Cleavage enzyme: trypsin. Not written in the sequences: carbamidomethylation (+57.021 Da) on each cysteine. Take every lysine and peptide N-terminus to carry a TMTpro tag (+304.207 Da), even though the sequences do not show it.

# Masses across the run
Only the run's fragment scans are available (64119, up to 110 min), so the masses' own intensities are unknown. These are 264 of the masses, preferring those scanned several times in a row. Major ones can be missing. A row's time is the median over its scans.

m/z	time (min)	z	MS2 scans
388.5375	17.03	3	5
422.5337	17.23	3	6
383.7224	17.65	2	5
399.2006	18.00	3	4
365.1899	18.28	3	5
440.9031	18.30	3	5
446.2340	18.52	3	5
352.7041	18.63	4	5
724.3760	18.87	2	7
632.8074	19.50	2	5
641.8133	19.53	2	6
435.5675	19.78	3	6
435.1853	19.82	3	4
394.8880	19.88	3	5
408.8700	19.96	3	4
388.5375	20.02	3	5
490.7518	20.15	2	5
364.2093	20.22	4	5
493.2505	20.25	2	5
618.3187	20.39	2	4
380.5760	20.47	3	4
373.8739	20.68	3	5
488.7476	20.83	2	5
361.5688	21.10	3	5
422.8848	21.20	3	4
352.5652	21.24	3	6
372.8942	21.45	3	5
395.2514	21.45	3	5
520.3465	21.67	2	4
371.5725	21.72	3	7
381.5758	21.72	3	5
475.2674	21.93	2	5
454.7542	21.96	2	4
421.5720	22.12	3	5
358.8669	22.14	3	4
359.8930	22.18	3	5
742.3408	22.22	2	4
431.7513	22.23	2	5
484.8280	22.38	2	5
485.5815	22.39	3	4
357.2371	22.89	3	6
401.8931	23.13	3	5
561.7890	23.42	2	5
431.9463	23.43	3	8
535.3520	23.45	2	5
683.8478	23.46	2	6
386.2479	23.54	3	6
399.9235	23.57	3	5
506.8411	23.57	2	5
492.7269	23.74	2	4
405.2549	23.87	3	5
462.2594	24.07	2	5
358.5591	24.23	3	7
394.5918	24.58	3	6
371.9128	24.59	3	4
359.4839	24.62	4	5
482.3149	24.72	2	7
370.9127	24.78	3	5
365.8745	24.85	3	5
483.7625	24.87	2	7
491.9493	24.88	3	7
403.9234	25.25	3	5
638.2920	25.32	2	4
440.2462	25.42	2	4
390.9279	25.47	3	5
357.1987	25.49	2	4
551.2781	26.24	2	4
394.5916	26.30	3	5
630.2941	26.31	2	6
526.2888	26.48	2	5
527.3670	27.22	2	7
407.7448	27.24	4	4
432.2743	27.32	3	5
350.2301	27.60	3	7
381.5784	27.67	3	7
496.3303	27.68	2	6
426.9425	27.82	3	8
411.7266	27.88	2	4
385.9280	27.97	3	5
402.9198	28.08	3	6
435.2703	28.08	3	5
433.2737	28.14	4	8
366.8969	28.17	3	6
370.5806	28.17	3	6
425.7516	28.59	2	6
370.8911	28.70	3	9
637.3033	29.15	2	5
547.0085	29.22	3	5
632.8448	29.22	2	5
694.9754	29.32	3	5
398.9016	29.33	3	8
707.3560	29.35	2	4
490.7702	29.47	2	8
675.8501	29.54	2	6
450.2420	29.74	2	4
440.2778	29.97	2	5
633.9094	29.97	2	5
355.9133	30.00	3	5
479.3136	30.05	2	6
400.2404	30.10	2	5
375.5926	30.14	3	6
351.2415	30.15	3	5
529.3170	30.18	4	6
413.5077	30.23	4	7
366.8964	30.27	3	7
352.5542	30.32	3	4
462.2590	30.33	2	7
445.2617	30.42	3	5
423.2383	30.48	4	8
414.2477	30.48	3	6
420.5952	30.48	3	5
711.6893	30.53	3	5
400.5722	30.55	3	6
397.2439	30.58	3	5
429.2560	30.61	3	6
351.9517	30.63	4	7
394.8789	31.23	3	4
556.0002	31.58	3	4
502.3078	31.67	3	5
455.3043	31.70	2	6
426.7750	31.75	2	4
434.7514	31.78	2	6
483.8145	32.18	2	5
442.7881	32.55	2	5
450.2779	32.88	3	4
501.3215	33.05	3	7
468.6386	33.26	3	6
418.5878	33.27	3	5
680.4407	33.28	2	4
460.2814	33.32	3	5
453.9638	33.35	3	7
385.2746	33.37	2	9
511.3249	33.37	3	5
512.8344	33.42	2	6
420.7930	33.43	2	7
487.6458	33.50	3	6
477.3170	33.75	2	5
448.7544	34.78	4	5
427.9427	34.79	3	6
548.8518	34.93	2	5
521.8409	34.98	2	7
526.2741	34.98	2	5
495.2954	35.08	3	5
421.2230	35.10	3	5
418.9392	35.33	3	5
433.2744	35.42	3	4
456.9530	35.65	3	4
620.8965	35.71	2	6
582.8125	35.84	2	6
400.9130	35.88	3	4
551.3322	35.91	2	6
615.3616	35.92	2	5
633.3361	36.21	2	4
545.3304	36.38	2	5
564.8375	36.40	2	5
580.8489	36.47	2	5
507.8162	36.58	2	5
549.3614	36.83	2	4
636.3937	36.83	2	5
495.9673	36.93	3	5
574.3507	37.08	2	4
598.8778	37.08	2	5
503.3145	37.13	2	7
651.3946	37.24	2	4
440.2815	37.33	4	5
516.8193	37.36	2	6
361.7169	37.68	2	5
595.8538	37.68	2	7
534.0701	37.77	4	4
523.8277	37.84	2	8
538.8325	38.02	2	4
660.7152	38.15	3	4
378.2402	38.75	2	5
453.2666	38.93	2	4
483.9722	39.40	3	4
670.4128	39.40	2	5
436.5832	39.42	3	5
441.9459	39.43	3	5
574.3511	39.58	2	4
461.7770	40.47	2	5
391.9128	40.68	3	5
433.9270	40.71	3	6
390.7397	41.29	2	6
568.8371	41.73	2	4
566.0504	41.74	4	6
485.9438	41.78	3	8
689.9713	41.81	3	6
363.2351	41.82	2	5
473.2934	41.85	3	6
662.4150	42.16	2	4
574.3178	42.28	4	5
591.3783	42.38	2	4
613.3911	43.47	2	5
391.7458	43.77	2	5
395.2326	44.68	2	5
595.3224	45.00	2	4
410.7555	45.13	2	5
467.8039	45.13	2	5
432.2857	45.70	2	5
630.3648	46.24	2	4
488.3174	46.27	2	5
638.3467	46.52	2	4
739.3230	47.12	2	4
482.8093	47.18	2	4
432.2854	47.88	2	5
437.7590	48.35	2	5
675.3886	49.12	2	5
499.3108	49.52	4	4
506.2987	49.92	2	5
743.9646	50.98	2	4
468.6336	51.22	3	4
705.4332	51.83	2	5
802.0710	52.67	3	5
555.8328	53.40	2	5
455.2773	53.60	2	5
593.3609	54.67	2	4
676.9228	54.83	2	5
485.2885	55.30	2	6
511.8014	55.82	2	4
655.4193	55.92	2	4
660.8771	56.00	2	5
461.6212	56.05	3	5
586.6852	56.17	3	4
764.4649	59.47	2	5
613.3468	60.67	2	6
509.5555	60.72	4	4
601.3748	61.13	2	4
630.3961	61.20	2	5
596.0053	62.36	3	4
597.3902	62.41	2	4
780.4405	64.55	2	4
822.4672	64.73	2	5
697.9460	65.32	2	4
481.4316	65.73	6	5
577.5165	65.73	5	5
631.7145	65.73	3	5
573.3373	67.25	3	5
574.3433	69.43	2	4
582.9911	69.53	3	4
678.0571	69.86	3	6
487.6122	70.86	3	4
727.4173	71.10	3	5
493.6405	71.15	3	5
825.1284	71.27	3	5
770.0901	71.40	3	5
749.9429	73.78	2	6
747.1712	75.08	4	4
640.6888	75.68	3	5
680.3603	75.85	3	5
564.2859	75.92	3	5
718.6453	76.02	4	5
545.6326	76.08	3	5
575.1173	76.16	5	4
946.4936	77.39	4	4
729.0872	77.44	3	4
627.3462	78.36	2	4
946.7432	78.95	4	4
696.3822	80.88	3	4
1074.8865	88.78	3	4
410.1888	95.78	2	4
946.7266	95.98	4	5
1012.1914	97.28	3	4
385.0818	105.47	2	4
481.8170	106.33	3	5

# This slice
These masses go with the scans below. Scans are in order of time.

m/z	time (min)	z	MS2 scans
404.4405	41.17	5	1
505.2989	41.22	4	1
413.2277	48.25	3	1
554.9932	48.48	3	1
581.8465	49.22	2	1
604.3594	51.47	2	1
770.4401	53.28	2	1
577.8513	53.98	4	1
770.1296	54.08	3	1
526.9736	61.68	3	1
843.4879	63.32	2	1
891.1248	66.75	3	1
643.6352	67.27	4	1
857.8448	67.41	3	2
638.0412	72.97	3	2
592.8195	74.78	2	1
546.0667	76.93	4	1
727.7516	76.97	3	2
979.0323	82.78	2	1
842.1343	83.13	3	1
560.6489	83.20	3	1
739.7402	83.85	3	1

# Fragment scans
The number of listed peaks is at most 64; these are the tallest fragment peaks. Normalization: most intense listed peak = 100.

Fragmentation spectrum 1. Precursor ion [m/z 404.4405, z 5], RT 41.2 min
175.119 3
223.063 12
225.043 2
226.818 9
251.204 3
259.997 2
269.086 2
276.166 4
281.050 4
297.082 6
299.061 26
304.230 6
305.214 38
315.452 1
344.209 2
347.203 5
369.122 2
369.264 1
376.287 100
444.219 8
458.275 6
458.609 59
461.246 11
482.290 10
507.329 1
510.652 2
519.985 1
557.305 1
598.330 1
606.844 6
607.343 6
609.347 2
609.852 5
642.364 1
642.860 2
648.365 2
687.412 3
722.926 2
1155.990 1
Candidates:
1) KHRVEDALNATR, confident
Annotated peaks:
458.609	b6³⁺
305.214	cleaved tag
461.246	y4
482.290	b7³⁺
444.219	y4-NH3
347.203	y3
276.166	y2
687.412	b6²⁺
175.119	y1
722.926	b7²⁺
507.329	b3-NH3²⁺
369.264	b1²⁺
557.305	y5-NH3
519.985	b8³⁺

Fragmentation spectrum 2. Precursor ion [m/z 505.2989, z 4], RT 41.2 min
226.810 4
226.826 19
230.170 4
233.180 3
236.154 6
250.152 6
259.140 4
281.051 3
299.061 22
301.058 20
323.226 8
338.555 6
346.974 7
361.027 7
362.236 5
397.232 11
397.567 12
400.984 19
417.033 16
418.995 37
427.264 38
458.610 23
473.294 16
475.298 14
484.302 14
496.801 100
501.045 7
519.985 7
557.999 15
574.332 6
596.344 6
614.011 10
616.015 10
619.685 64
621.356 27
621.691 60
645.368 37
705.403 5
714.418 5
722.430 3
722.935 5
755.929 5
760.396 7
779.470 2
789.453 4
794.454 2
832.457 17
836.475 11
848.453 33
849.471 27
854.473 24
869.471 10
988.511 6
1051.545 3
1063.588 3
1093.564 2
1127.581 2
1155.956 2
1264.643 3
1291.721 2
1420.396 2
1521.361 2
Same neutral mass as scan 1, in a different charge state and at about the same time. The peaks in common include scan 1's b6³⁺, b7²⁺ and b8³⁺.
Candidates:
1) KHRVEDALNATR, confident
Annotated peaks:
645.368	y6
458.610	b6³⁺
557.999	b9³⁺
519.985	b8³⁺
760.396	y7
501.045	prec-NH3⁴⁺
574.332	y5
988.511	y9
714.418	b7-NH3²⁺
722.935	b7²⁺
259.140	y2-NH3
1264.643	y11-NH3
779.470	b8²⁺
1127.581	y10-NH3

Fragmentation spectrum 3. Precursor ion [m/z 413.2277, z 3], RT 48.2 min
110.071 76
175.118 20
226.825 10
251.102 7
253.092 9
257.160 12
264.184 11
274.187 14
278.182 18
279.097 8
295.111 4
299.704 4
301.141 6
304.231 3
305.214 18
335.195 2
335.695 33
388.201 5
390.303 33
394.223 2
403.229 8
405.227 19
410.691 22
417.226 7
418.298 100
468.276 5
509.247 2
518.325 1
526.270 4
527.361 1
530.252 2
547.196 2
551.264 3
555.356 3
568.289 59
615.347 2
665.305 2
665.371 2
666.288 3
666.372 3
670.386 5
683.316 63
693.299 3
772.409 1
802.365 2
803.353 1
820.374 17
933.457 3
Candidates:
1) LHDYMVR, confident
Annotated peaks:
418.298	b1
110.071	imm. H
683.316	y5
568.289	y4
390.303	a1
335.695	b3²⁺
410.691	y6²⁺
175.118	y1
405.227	y3
278.182	b2²⁺
305.214	cleaved tag
820.374	y6
274.187	y2
257.160	y2-NH3
253.092	internal HD
279.097	internal DY
417.226	b4²⁺
251.102	internal DY-CO
670.386	b3
388.201	y3-NH3
295.111	internal YM
666.288	y5-NH3
555.356	b2
551.264	y4-NH3
665.305	y5-H2O
802.365	y6-H2O
547.196	internal HDYM
527.361	a2
803.353	y6-NH3

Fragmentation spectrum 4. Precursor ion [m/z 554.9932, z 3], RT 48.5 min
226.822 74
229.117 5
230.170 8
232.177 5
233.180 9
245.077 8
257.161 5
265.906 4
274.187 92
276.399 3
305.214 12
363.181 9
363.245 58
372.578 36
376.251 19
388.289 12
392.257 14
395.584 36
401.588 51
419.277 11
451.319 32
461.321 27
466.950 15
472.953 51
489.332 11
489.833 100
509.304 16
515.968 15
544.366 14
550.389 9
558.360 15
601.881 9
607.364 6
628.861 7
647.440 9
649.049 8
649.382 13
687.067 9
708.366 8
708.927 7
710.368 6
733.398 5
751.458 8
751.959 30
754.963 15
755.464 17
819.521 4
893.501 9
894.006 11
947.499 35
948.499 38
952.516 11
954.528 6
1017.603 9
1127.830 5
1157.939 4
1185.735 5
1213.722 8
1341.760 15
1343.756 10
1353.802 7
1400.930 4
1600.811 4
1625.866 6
Candidates:
1) ALKGHSVDEV, confident
Annotated peaks:
489.833	b4²⁺
461.321	b3²⁺
376.251	b1
558.360	b5²⁺
305.214	cleaved tag
489.332	b2
601.881	b6²⁺
708.927	b8²⁺
229.117	y2-H2O
1185.735	b6-NH3

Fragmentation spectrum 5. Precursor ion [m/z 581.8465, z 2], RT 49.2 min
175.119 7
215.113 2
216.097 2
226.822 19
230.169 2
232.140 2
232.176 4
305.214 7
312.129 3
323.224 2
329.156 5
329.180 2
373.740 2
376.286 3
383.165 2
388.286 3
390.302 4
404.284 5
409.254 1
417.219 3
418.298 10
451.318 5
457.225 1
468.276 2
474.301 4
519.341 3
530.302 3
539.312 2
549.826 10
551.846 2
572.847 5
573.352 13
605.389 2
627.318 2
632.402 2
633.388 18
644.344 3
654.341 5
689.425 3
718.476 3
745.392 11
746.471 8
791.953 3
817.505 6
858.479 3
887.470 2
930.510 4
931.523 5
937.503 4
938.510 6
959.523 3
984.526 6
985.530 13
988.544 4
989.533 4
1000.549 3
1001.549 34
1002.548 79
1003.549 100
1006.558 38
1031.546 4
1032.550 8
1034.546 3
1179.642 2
Candidates:
1) ITNLANGR, confident
Annotated peaks:
633.388	b3
745.392	y7
418.298	b1
746.471	b4
175.119	y1
305.214	cleaved tag
817.505	b5
329.156	y3-NH3
390.302	a1
530.302	y5
718.476	a4
417.219	y4
644.344	y6
519.341	b2
232.140	y2
627.318	y6-NH3
215.113	y2-NH3
605.389	a3

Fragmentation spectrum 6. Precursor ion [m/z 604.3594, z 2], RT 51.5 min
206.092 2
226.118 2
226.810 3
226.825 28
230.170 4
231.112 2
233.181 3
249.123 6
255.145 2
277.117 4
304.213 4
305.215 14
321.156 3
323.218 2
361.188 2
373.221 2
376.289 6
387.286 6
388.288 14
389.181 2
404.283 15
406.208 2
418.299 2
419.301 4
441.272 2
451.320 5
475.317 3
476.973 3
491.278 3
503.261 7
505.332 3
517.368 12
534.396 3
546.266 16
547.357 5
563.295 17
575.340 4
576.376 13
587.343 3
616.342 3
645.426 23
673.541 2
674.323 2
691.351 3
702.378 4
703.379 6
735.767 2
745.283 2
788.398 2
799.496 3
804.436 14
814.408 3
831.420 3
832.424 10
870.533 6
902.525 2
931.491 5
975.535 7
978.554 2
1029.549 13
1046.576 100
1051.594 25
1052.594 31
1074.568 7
Candidates:
1) VLQPGAYR, likely
Annotated peaks:
645.426	b3
563.295	y5
546.266	y5-NH3
404.283	b1
804.436	y7
305.215	cleaved tag
517.368	b2
870.533	b6
376.289	a1
691.351	y6
321.156	y2-NH3
799.496	b5
389.181	internal PGAY
674.323	y6-NH3
226.118	internal PGA

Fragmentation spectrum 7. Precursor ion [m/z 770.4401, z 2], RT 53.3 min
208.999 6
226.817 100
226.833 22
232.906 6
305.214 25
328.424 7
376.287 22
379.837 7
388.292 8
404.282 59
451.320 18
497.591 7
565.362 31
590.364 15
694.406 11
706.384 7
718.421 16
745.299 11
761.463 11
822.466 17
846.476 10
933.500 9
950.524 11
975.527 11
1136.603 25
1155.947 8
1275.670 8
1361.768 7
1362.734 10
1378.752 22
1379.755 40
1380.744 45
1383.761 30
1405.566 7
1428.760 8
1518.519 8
Candidates:
1) VWQQQ(deam)GGK, confident
Annotated peaks:
404.282	b1
565.362	y3
1136.603	y7
305.214	cleaved tag
376.287	a1
451.320	y1
822.466	y5
718.421	b3
590.364	b2
694.406	y4
975.527	b5
950.524	y6
846.476	b4
933.500	y6-NH3

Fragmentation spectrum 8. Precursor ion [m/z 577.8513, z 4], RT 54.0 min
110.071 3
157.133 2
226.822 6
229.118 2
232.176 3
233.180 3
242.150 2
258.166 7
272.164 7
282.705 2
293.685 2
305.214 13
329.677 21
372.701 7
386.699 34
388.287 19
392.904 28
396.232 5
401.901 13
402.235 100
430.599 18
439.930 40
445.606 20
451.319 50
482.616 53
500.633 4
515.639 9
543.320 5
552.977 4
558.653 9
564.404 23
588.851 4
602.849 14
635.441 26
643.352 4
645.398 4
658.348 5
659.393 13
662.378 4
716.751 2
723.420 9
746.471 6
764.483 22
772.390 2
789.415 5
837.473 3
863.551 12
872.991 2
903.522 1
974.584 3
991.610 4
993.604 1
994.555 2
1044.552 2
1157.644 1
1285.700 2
Candidates:
1) THDNKLQVEAIK, confident
Annotated peaks:
402.235	b5³⁺
482.616	b7³⁺
451.319	y1
439.930	b6³⁺
386.699	b4²⁺
635.441	y3
564.404	y2
764.483	y4
329.677	b3²⁺
602.849	b5²⁺
659.393	b6²⁺
305.214	cleaved tag
863.551	y5
723.420	b7²⁺
515.639	b8³⁺
558.653	b9³⁺
272.164	b2²⁺
746.471	y4-H2O
658.348	b3
543.320	b2
662.378	internal DNK
991.610	y6
837.473	b9²⁺
110.071	imm. H
974.584	y6-NH3
772.390	b4
229.118	internal VE
872.991	b10²⁺
242.150	internal LQ
282.705	y2²⁺

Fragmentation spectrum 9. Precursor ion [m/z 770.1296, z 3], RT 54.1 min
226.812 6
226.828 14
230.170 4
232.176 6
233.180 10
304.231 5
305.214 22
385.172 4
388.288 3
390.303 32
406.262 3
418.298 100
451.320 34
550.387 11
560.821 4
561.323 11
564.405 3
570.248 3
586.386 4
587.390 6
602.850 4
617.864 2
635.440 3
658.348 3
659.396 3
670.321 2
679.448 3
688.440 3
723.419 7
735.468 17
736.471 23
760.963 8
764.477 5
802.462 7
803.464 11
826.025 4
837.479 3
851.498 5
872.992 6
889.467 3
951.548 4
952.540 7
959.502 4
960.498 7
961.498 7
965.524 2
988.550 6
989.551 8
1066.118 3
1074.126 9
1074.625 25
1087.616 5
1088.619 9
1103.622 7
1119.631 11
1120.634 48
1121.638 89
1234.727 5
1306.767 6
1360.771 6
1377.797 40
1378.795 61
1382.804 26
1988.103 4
The same neutral mass as scan 8, in a different charge state and at about the same time. Shared peaks include that scan's b6²⁺, b7²⁺, b9²⁺, b10²⁺, y1, y2, y3 and y4.
Candidates:
1) THDNKLQVEAIK, probable
Annotated peaks:
451.320	y1
305.214	cleaved tag
723.419	b7²⁺
872.992	b10²⁺
764.477	y4
602.850	b5²⁺
826.025	y9²⁺
837.479	b9²⁺
658.348	b3
564.405	y2
659.396	b6²⁺
635.440	y3
406.262	b1
Probable co-eluting peptide: LPATDGQVK, 2+, precursor 768.96. Ions: y2 550.387, b3 586.386, y4 735.468, b5 802.462, y6 951.548, y8 1119.631

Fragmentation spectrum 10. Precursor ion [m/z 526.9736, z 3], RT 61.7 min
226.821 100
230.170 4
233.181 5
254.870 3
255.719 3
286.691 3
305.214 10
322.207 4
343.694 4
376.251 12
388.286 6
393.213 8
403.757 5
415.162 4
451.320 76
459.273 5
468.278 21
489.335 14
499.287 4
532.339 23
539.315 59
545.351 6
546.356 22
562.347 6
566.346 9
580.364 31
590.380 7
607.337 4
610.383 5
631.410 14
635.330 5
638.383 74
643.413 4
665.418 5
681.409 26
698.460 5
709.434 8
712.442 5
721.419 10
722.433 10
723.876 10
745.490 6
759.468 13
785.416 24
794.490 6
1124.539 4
Candidates:
1) YAVM(ox)LTEK, confident
Annotated peaks:
451.320	y1
638.383	b3
539.315	b2
580.364	y2
681.409	y3
785.416	b4
468.278	b1
305.214	cleaved tag
721.419	b4-CH4SO
562.347	y2-H2O
794.490	y4
610.383	a3
Probable co-eluting peptide: GIGVQVGVDK, 3+, precursor 527.33. Ions: b3 532.339, y2 566.346, b4 631.410, y3 665.418, y4 722.433, b5 759.468

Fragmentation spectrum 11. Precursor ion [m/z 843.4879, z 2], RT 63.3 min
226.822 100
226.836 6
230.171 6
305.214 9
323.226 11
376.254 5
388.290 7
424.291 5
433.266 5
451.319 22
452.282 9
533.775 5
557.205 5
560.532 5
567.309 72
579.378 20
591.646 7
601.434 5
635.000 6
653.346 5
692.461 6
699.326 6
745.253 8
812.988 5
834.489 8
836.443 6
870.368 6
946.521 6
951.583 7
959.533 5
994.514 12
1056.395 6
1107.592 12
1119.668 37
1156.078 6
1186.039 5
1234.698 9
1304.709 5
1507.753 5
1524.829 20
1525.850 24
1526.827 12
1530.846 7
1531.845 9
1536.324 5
Candidates:
1) FDPATSAIQK, confident
Annotated peaks:
567.309	b2
1119.668	y8
451.319	y1
579.378	y2
1107.592	b8
994.514	b7
452.282	b1
1234.698	y9
305.214	cleaved tag
834.489	prec-H2O²⁺
951.583	y6
692.461	y3
836.443	b5
424.291	a1

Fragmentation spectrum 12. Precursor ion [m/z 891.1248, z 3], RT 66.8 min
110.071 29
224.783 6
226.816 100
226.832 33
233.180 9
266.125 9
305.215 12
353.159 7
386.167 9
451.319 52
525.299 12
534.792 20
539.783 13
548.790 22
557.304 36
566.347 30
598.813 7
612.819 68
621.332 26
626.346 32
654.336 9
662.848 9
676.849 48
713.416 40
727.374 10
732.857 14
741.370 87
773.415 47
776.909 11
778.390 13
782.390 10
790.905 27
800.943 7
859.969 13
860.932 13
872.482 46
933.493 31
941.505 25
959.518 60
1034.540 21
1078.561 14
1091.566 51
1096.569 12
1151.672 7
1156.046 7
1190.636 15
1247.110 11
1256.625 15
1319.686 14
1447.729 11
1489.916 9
Candidates:
1) GYTFVSHQQEVGTGYFDK, confident
Annotated peaks:
741.370	b10²⁺
612.819	b8²⁺
959.518	b6
451.319	y1
1091.566	y7
676.849	b9²⁺
773.415	b4
872.482	b5
713.416	y3
626.346	b3
933.493	y5
566.347	y2
110.071	imm. H
790.905	b11²⁺
941.505	b6-H2O
548.790	b7²⁺
1034.540	y6
1190.636	y8
732.857	b10-NH3²⁺
1319.686	y9
1078.561	b7-H2O
860.932	b13-H2O²⁺
539.783	b7-H2O²⁺
305.215	cleaved tag
525.299	b2
1096.569	b7
1447.729	y10
782.390	b11-NH3²⁺
386.167	internal QQE
266.125	internal HQ
353.159	internal SHQ

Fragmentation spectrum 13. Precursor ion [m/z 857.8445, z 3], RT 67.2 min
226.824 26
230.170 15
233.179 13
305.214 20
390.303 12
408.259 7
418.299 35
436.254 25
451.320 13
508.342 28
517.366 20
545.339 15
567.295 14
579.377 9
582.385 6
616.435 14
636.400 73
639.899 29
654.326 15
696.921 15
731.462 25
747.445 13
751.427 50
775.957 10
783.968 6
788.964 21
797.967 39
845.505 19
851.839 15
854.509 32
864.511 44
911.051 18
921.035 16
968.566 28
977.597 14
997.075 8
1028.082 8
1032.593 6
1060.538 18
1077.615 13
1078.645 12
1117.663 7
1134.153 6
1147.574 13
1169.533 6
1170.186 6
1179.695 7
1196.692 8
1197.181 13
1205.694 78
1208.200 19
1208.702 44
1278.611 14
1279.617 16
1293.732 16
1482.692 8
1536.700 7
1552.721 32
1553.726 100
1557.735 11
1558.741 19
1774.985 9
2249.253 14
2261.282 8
Candidates:
1) IVVDKDNTTIIDGAGK, confident
Annotated peaks:
636.400	y4
751.427	y5
864.511	y6
797.967	b9²⁺
418.299	b1
854.509	b10²⁺
639.899	b6²⁺
968.566	b12²⁺
508.342	y2
731.462	b4
788.964	b9-H2O²⁺
517.366	b2
305.214	cleaved tag
845.505	b10-H2O²⁺
911.051	b11²⁺
921.035	y12²⁺
1293.732	y10
696.921	b7²⁺
851.839	prec-H2O³⁺
977.597	y7
616.435	b3
1077.615	y15²⁺
451.320	y1
747.445	b8²⁺
1078.645	y8
390.303	a1
579.377	y3
997.075	b13²⁺
1028.082	y14²⁺
1179.695	y9
1032.593	b14²⁺
582.385	b5²⁺
Probable co-eluting peptide: MMSPMSAEATVVR, 2+, precursor 857.44. Ions: y5 545.339, b2 567.295, b3 654.326, y10 1060.538, y11 1147.574, b8 1169.533, y12 1278.611

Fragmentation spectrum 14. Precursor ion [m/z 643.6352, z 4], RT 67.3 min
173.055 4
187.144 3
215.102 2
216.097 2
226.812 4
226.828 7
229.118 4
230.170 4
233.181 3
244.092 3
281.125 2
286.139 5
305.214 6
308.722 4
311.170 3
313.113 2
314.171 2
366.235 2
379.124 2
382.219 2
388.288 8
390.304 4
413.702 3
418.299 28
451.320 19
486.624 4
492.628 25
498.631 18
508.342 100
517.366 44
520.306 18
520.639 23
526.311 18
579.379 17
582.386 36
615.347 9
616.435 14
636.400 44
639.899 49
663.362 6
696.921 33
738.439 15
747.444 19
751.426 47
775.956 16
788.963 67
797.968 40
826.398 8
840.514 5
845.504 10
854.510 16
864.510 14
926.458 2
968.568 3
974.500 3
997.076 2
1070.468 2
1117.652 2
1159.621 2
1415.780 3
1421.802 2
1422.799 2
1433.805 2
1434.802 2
Same neutral mass as scan 13, at another charge and at about the same time. Recurring here: that scan's b12²⁺, b13²⁺, y1, y2, y3, y4, y5 and y6.
Candidates:
1) IVVDKDNTTIIDGAGK, confident
Annotated peaks:
508.342	y2
788.963	b9-H2O²⁺
639.899	b6²⁺
751.426	y5
636.400	y4
517.366	b2
797.968	b9²⁺
582.386	b5²⁺
696.921	b7²⁺
418.299	b1
451.320	y1
747.444	b8²⁺
579.379	y3
854.510	b10²⁺
738.439	b8-H2O²⁺
616.435	b3
864.510	y6
845.504	b10-H2O²⁺
663.362	internal DKD
305.214	cleaved tag
286.139	internal IDG
173.055	internal DG
229.118	internal ID
390.304	a1
244.092	internal DGA
968.568	b12²⁺
216.097	internal NT
215.102	internal VD
314.171	internal VVD
997.076	b13²⁺

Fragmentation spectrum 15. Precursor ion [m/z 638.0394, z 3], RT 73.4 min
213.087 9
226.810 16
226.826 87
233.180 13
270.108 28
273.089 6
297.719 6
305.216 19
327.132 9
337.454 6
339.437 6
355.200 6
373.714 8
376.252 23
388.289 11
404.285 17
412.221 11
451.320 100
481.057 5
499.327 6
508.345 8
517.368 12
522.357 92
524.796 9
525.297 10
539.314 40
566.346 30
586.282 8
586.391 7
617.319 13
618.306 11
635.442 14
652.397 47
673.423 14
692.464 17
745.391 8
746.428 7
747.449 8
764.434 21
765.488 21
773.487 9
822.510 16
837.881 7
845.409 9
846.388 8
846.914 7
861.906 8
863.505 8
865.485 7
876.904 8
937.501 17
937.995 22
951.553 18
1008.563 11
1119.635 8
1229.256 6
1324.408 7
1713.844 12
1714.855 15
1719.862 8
Candidates:
1) AYILGEGPDGIAK, confident
Annotated peaks:
451.320	y1
522.357	y2
652.397	b3
539.314	b2
270.108	internal GPD
376.252	b1
765.488	b4
305.216	cleaved tag
951.553	b6
692.464	y4
822.510	b5
635.442	y3
1008.563	b7
327.132	internal GPDG
213.087	internal PD

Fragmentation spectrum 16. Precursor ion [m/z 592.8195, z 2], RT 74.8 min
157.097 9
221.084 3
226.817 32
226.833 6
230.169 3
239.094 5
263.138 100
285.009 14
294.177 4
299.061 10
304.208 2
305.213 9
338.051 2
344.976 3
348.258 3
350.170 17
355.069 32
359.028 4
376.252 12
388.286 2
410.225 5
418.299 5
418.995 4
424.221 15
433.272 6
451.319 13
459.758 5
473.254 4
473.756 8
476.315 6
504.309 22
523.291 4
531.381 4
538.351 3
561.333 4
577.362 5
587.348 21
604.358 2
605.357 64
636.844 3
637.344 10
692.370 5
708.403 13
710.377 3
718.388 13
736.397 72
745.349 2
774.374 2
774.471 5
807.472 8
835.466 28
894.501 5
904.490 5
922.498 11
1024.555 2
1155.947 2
Candidates:
1) AGATMVSPF, confident
Annotated peaks:
263.138	y2
736.397	b5
605.357	b4
835.466	b6
504.309	b3
587.348	b4-H2O
350.170	y3
708.403	a5
718.388	b5-H2O
376.252	b1
922.498	b7
305.213	cleaved tag
807.472	a6
433.272	b2
476.315	a3
577.362	a4
904.490	b7-H2O
894.501	a7
348.258	a1

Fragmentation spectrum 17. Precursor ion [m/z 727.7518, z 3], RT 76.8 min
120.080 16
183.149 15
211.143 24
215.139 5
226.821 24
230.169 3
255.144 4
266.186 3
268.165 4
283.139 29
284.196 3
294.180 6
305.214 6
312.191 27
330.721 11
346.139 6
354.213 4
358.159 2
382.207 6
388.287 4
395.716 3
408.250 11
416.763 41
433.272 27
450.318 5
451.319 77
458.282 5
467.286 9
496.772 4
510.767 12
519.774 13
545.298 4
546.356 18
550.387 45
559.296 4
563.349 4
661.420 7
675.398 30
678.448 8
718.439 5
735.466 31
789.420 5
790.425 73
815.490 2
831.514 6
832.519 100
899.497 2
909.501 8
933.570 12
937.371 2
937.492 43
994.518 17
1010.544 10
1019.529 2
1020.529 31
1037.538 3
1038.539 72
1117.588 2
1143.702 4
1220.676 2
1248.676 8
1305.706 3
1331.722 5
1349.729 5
Candidates:
1) QLEDFTPLTPGQVK, confident
Annotated peaks:
832.519	y5
451.319	y1
790.425	b4
1038.539	b6
550.387	y2
937.492	b5
416.763	y5²⁺
735.466	y4
1020.529	b6-H2O
675.398	b3
283.139	internal PGQ
433.272	b1
312.191	internal TPL
211.143	internal PL
546.356	b2
120.080	imm. F
183.149	internal PL-CO
933.570	y6
408.250	y5-NH3²⁺
1010.544	a6
467.286	y6²⁺
1248.676	b8
909.501	a5
678.448	y3
661.420	y3-NH3
305.214	cleaved tag
294.180	internal TPL-H2O
382.207	internal PGQV
215.139	internal LT
718.439	y4-NH3
458.282	y6-H2O²⁺
1331.722	b9-H2O
1349.729	b9
563.349	y8-H2O²⁺
1143.702	y8
358.159	internal LED
1117.588	b7-H2O
1220.676	a8
815.490	y5-NH3

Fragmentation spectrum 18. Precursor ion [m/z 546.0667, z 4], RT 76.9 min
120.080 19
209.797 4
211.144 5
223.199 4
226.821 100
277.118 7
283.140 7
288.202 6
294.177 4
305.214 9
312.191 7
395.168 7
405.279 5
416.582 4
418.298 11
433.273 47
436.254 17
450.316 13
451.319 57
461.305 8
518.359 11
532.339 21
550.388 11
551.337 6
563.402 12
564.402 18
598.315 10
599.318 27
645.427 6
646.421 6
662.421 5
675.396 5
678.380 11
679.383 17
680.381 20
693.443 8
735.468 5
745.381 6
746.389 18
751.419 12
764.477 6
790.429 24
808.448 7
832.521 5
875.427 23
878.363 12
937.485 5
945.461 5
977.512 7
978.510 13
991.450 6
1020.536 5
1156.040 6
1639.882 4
The same neutral mass as scan 17, at another charge and at about the same time. Shared peaks include that scan's b1, b3, b4, b5, y1, y2, y4 and y5.
Candidates:
1) QLEDFTPLTPGQVK, confident
Annotated peaks:
451.319	y1
433.273	b1
790.429	b4
120.080	imm. F
550.388	y2
518.359	a2
305.214	cleaved tag
312.191	internal TPL
283.140	internal PGQ
675.396	b3
405.279	a1
735.468	y4
1020.536	b6-H2O
832.521	y5
937.485	b5

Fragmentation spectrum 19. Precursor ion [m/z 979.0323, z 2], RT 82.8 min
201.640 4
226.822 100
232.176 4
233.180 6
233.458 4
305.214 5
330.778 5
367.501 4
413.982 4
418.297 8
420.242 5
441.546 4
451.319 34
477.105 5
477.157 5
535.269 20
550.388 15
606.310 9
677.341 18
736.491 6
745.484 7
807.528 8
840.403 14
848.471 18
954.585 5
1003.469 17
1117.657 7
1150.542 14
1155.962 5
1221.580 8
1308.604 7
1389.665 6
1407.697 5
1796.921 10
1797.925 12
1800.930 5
Candidates:
1) DDAAYYFASVVK, confident
Annotated peaks:
451.319	y1
535.269	b2
677.341	b4
1003.469	b6
550.388	y2
840.403	b5
1150.542	b7
606.310	b3
1221.580	b8
807.528	y5
1308.604	b9
1117.657	y7
736.491	y4
1389.665	b10-H2O
954.585	y6
305.214	cleaved tag
1407.697	b10
420.242	b1

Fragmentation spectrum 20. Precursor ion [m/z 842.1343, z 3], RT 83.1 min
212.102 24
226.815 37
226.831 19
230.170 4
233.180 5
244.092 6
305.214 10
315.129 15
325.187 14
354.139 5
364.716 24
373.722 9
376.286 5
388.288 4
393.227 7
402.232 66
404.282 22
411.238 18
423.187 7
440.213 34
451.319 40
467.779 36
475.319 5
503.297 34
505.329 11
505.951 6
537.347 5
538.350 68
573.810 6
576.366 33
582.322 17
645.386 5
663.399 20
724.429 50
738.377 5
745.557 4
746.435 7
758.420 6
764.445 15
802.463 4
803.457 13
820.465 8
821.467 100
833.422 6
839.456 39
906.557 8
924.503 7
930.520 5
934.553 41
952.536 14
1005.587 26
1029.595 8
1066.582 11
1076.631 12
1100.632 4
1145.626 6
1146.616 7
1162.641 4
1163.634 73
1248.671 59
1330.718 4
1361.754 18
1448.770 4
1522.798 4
Candidates:
1) VTASTGLAAGDIPNLDWSK, confident
Annotated peaks:
821.467	b6
1163.634	y7
538.350	y2
1248.671	b11
724.429	y3
934.553	b7
451.319	y1
839.456	y4
440.213	internal DIPN
576.366	b3
1005.587	b8
212.102	internal PN
404.282	b1
663.399	b4
1361.754	b12
582.322	y7²⁺
764.445	b5
315.129	internal AAGD
325.187	internal IPN
952.536	y5
803.457	b6-H2O
1076.631	b9
1066.582	y6
505.329	b2
305.214	cleaved tag
906.557	a7
1146.616	y7-NH3
746.435	b5-H2O
244.092	internal AGD
573.810	y7-NH3²⁺
1145.626	y7-H2O
645.386	b4-H2O
376.286	a1
1448.770	y10

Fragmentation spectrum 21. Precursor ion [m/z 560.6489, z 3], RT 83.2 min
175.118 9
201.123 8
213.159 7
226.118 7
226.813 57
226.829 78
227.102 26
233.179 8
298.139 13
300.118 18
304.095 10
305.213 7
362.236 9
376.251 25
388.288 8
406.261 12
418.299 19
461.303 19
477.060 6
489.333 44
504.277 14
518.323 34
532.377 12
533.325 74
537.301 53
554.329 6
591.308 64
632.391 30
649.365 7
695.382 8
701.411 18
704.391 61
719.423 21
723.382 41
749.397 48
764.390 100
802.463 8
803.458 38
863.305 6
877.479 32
Candidates:
1) GVGMDIVLSTVER, confident
Annotated peaks:
764.390	b5
591.308	y5
704.391	y6
803.458	y7
518.323	b3
877.479	b6
461.303	b2
504.277	y4
304.095	internal GMD
175.118	y1
362.236	b1
649.365	b4
305.213	cleaved tag

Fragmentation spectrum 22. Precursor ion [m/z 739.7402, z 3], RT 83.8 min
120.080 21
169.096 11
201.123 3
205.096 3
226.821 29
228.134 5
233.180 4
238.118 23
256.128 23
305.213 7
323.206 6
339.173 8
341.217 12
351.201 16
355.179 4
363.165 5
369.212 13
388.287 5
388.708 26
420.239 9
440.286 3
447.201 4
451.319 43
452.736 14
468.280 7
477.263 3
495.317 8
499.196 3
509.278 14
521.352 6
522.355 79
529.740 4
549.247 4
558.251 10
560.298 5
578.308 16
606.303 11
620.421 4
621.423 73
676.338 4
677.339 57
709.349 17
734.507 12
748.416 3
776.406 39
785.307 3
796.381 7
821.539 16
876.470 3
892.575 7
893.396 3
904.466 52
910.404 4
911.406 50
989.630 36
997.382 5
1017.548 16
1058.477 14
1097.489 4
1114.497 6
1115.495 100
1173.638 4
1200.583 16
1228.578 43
Candidates:
1) DGTMSDFGIPASIVAK, confident
Annotated peaks:
1115.495	b8
522.355	y2
621.423	y3
911.406	b6
451.319	y1
1228.578	b9
989.630	y7
238.118	internal PAS-H2O
256.128	internal PAS
120.080	imm. F
709.349	b4
1200.583	a9
821.539	y5
578.308	b3
1058.477	b7
369.212	internal IPAS
734.507	y4
169.096	internal PA
420.239	b1
495.317	y7²⁺
796.381	b5
305.213	cleaved tag
468.280	internal PASIV
892.575	y6
560.298	b3-H2O
1097.489	b8-H2O
201.123	internal SI
477.263	b2
205.096	internal FG
893.396	b6-H2O

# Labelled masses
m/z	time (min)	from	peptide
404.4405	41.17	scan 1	KHRVEDALNATR
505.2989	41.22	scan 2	KHRVEDALNATR
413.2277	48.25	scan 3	LHDYMVR
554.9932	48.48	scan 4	ALKGHSVDEV
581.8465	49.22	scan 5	ITNLANGR
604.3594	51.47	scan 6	VLQPGAYR (uncertain)
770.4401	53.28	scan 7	VWQQQ(deam)GGK
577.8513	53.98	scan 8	THDNKLQVEAIK
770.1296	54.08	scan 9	THDNKLQVEAIK
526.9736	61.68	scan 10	YAVM(ox)LTEK
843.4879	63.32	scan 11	FDPATSAIQK
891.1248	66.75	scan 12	GYTFVSHQQEVGTGYFDK
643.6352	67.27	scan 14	IVVDKDNTTIIDGAGK
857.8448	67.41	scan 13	IVVDKDNTTIIDGAGK
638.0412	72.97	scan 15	AYILGEGPDGIAK
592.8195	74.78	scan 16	AGATMVSPF
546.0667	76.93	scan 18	QLEDFTPLTPGQVK
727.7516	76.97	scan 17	QLEDFTPLTPGQVK
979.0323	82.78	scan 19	DDAAYYFASVVK
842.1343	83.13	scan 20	VTASTGLAAGDIPNLDWSK
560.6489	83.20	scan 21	GVGMDIVLSTVER
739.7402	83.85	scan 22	DGTMSDFGIPASIVAK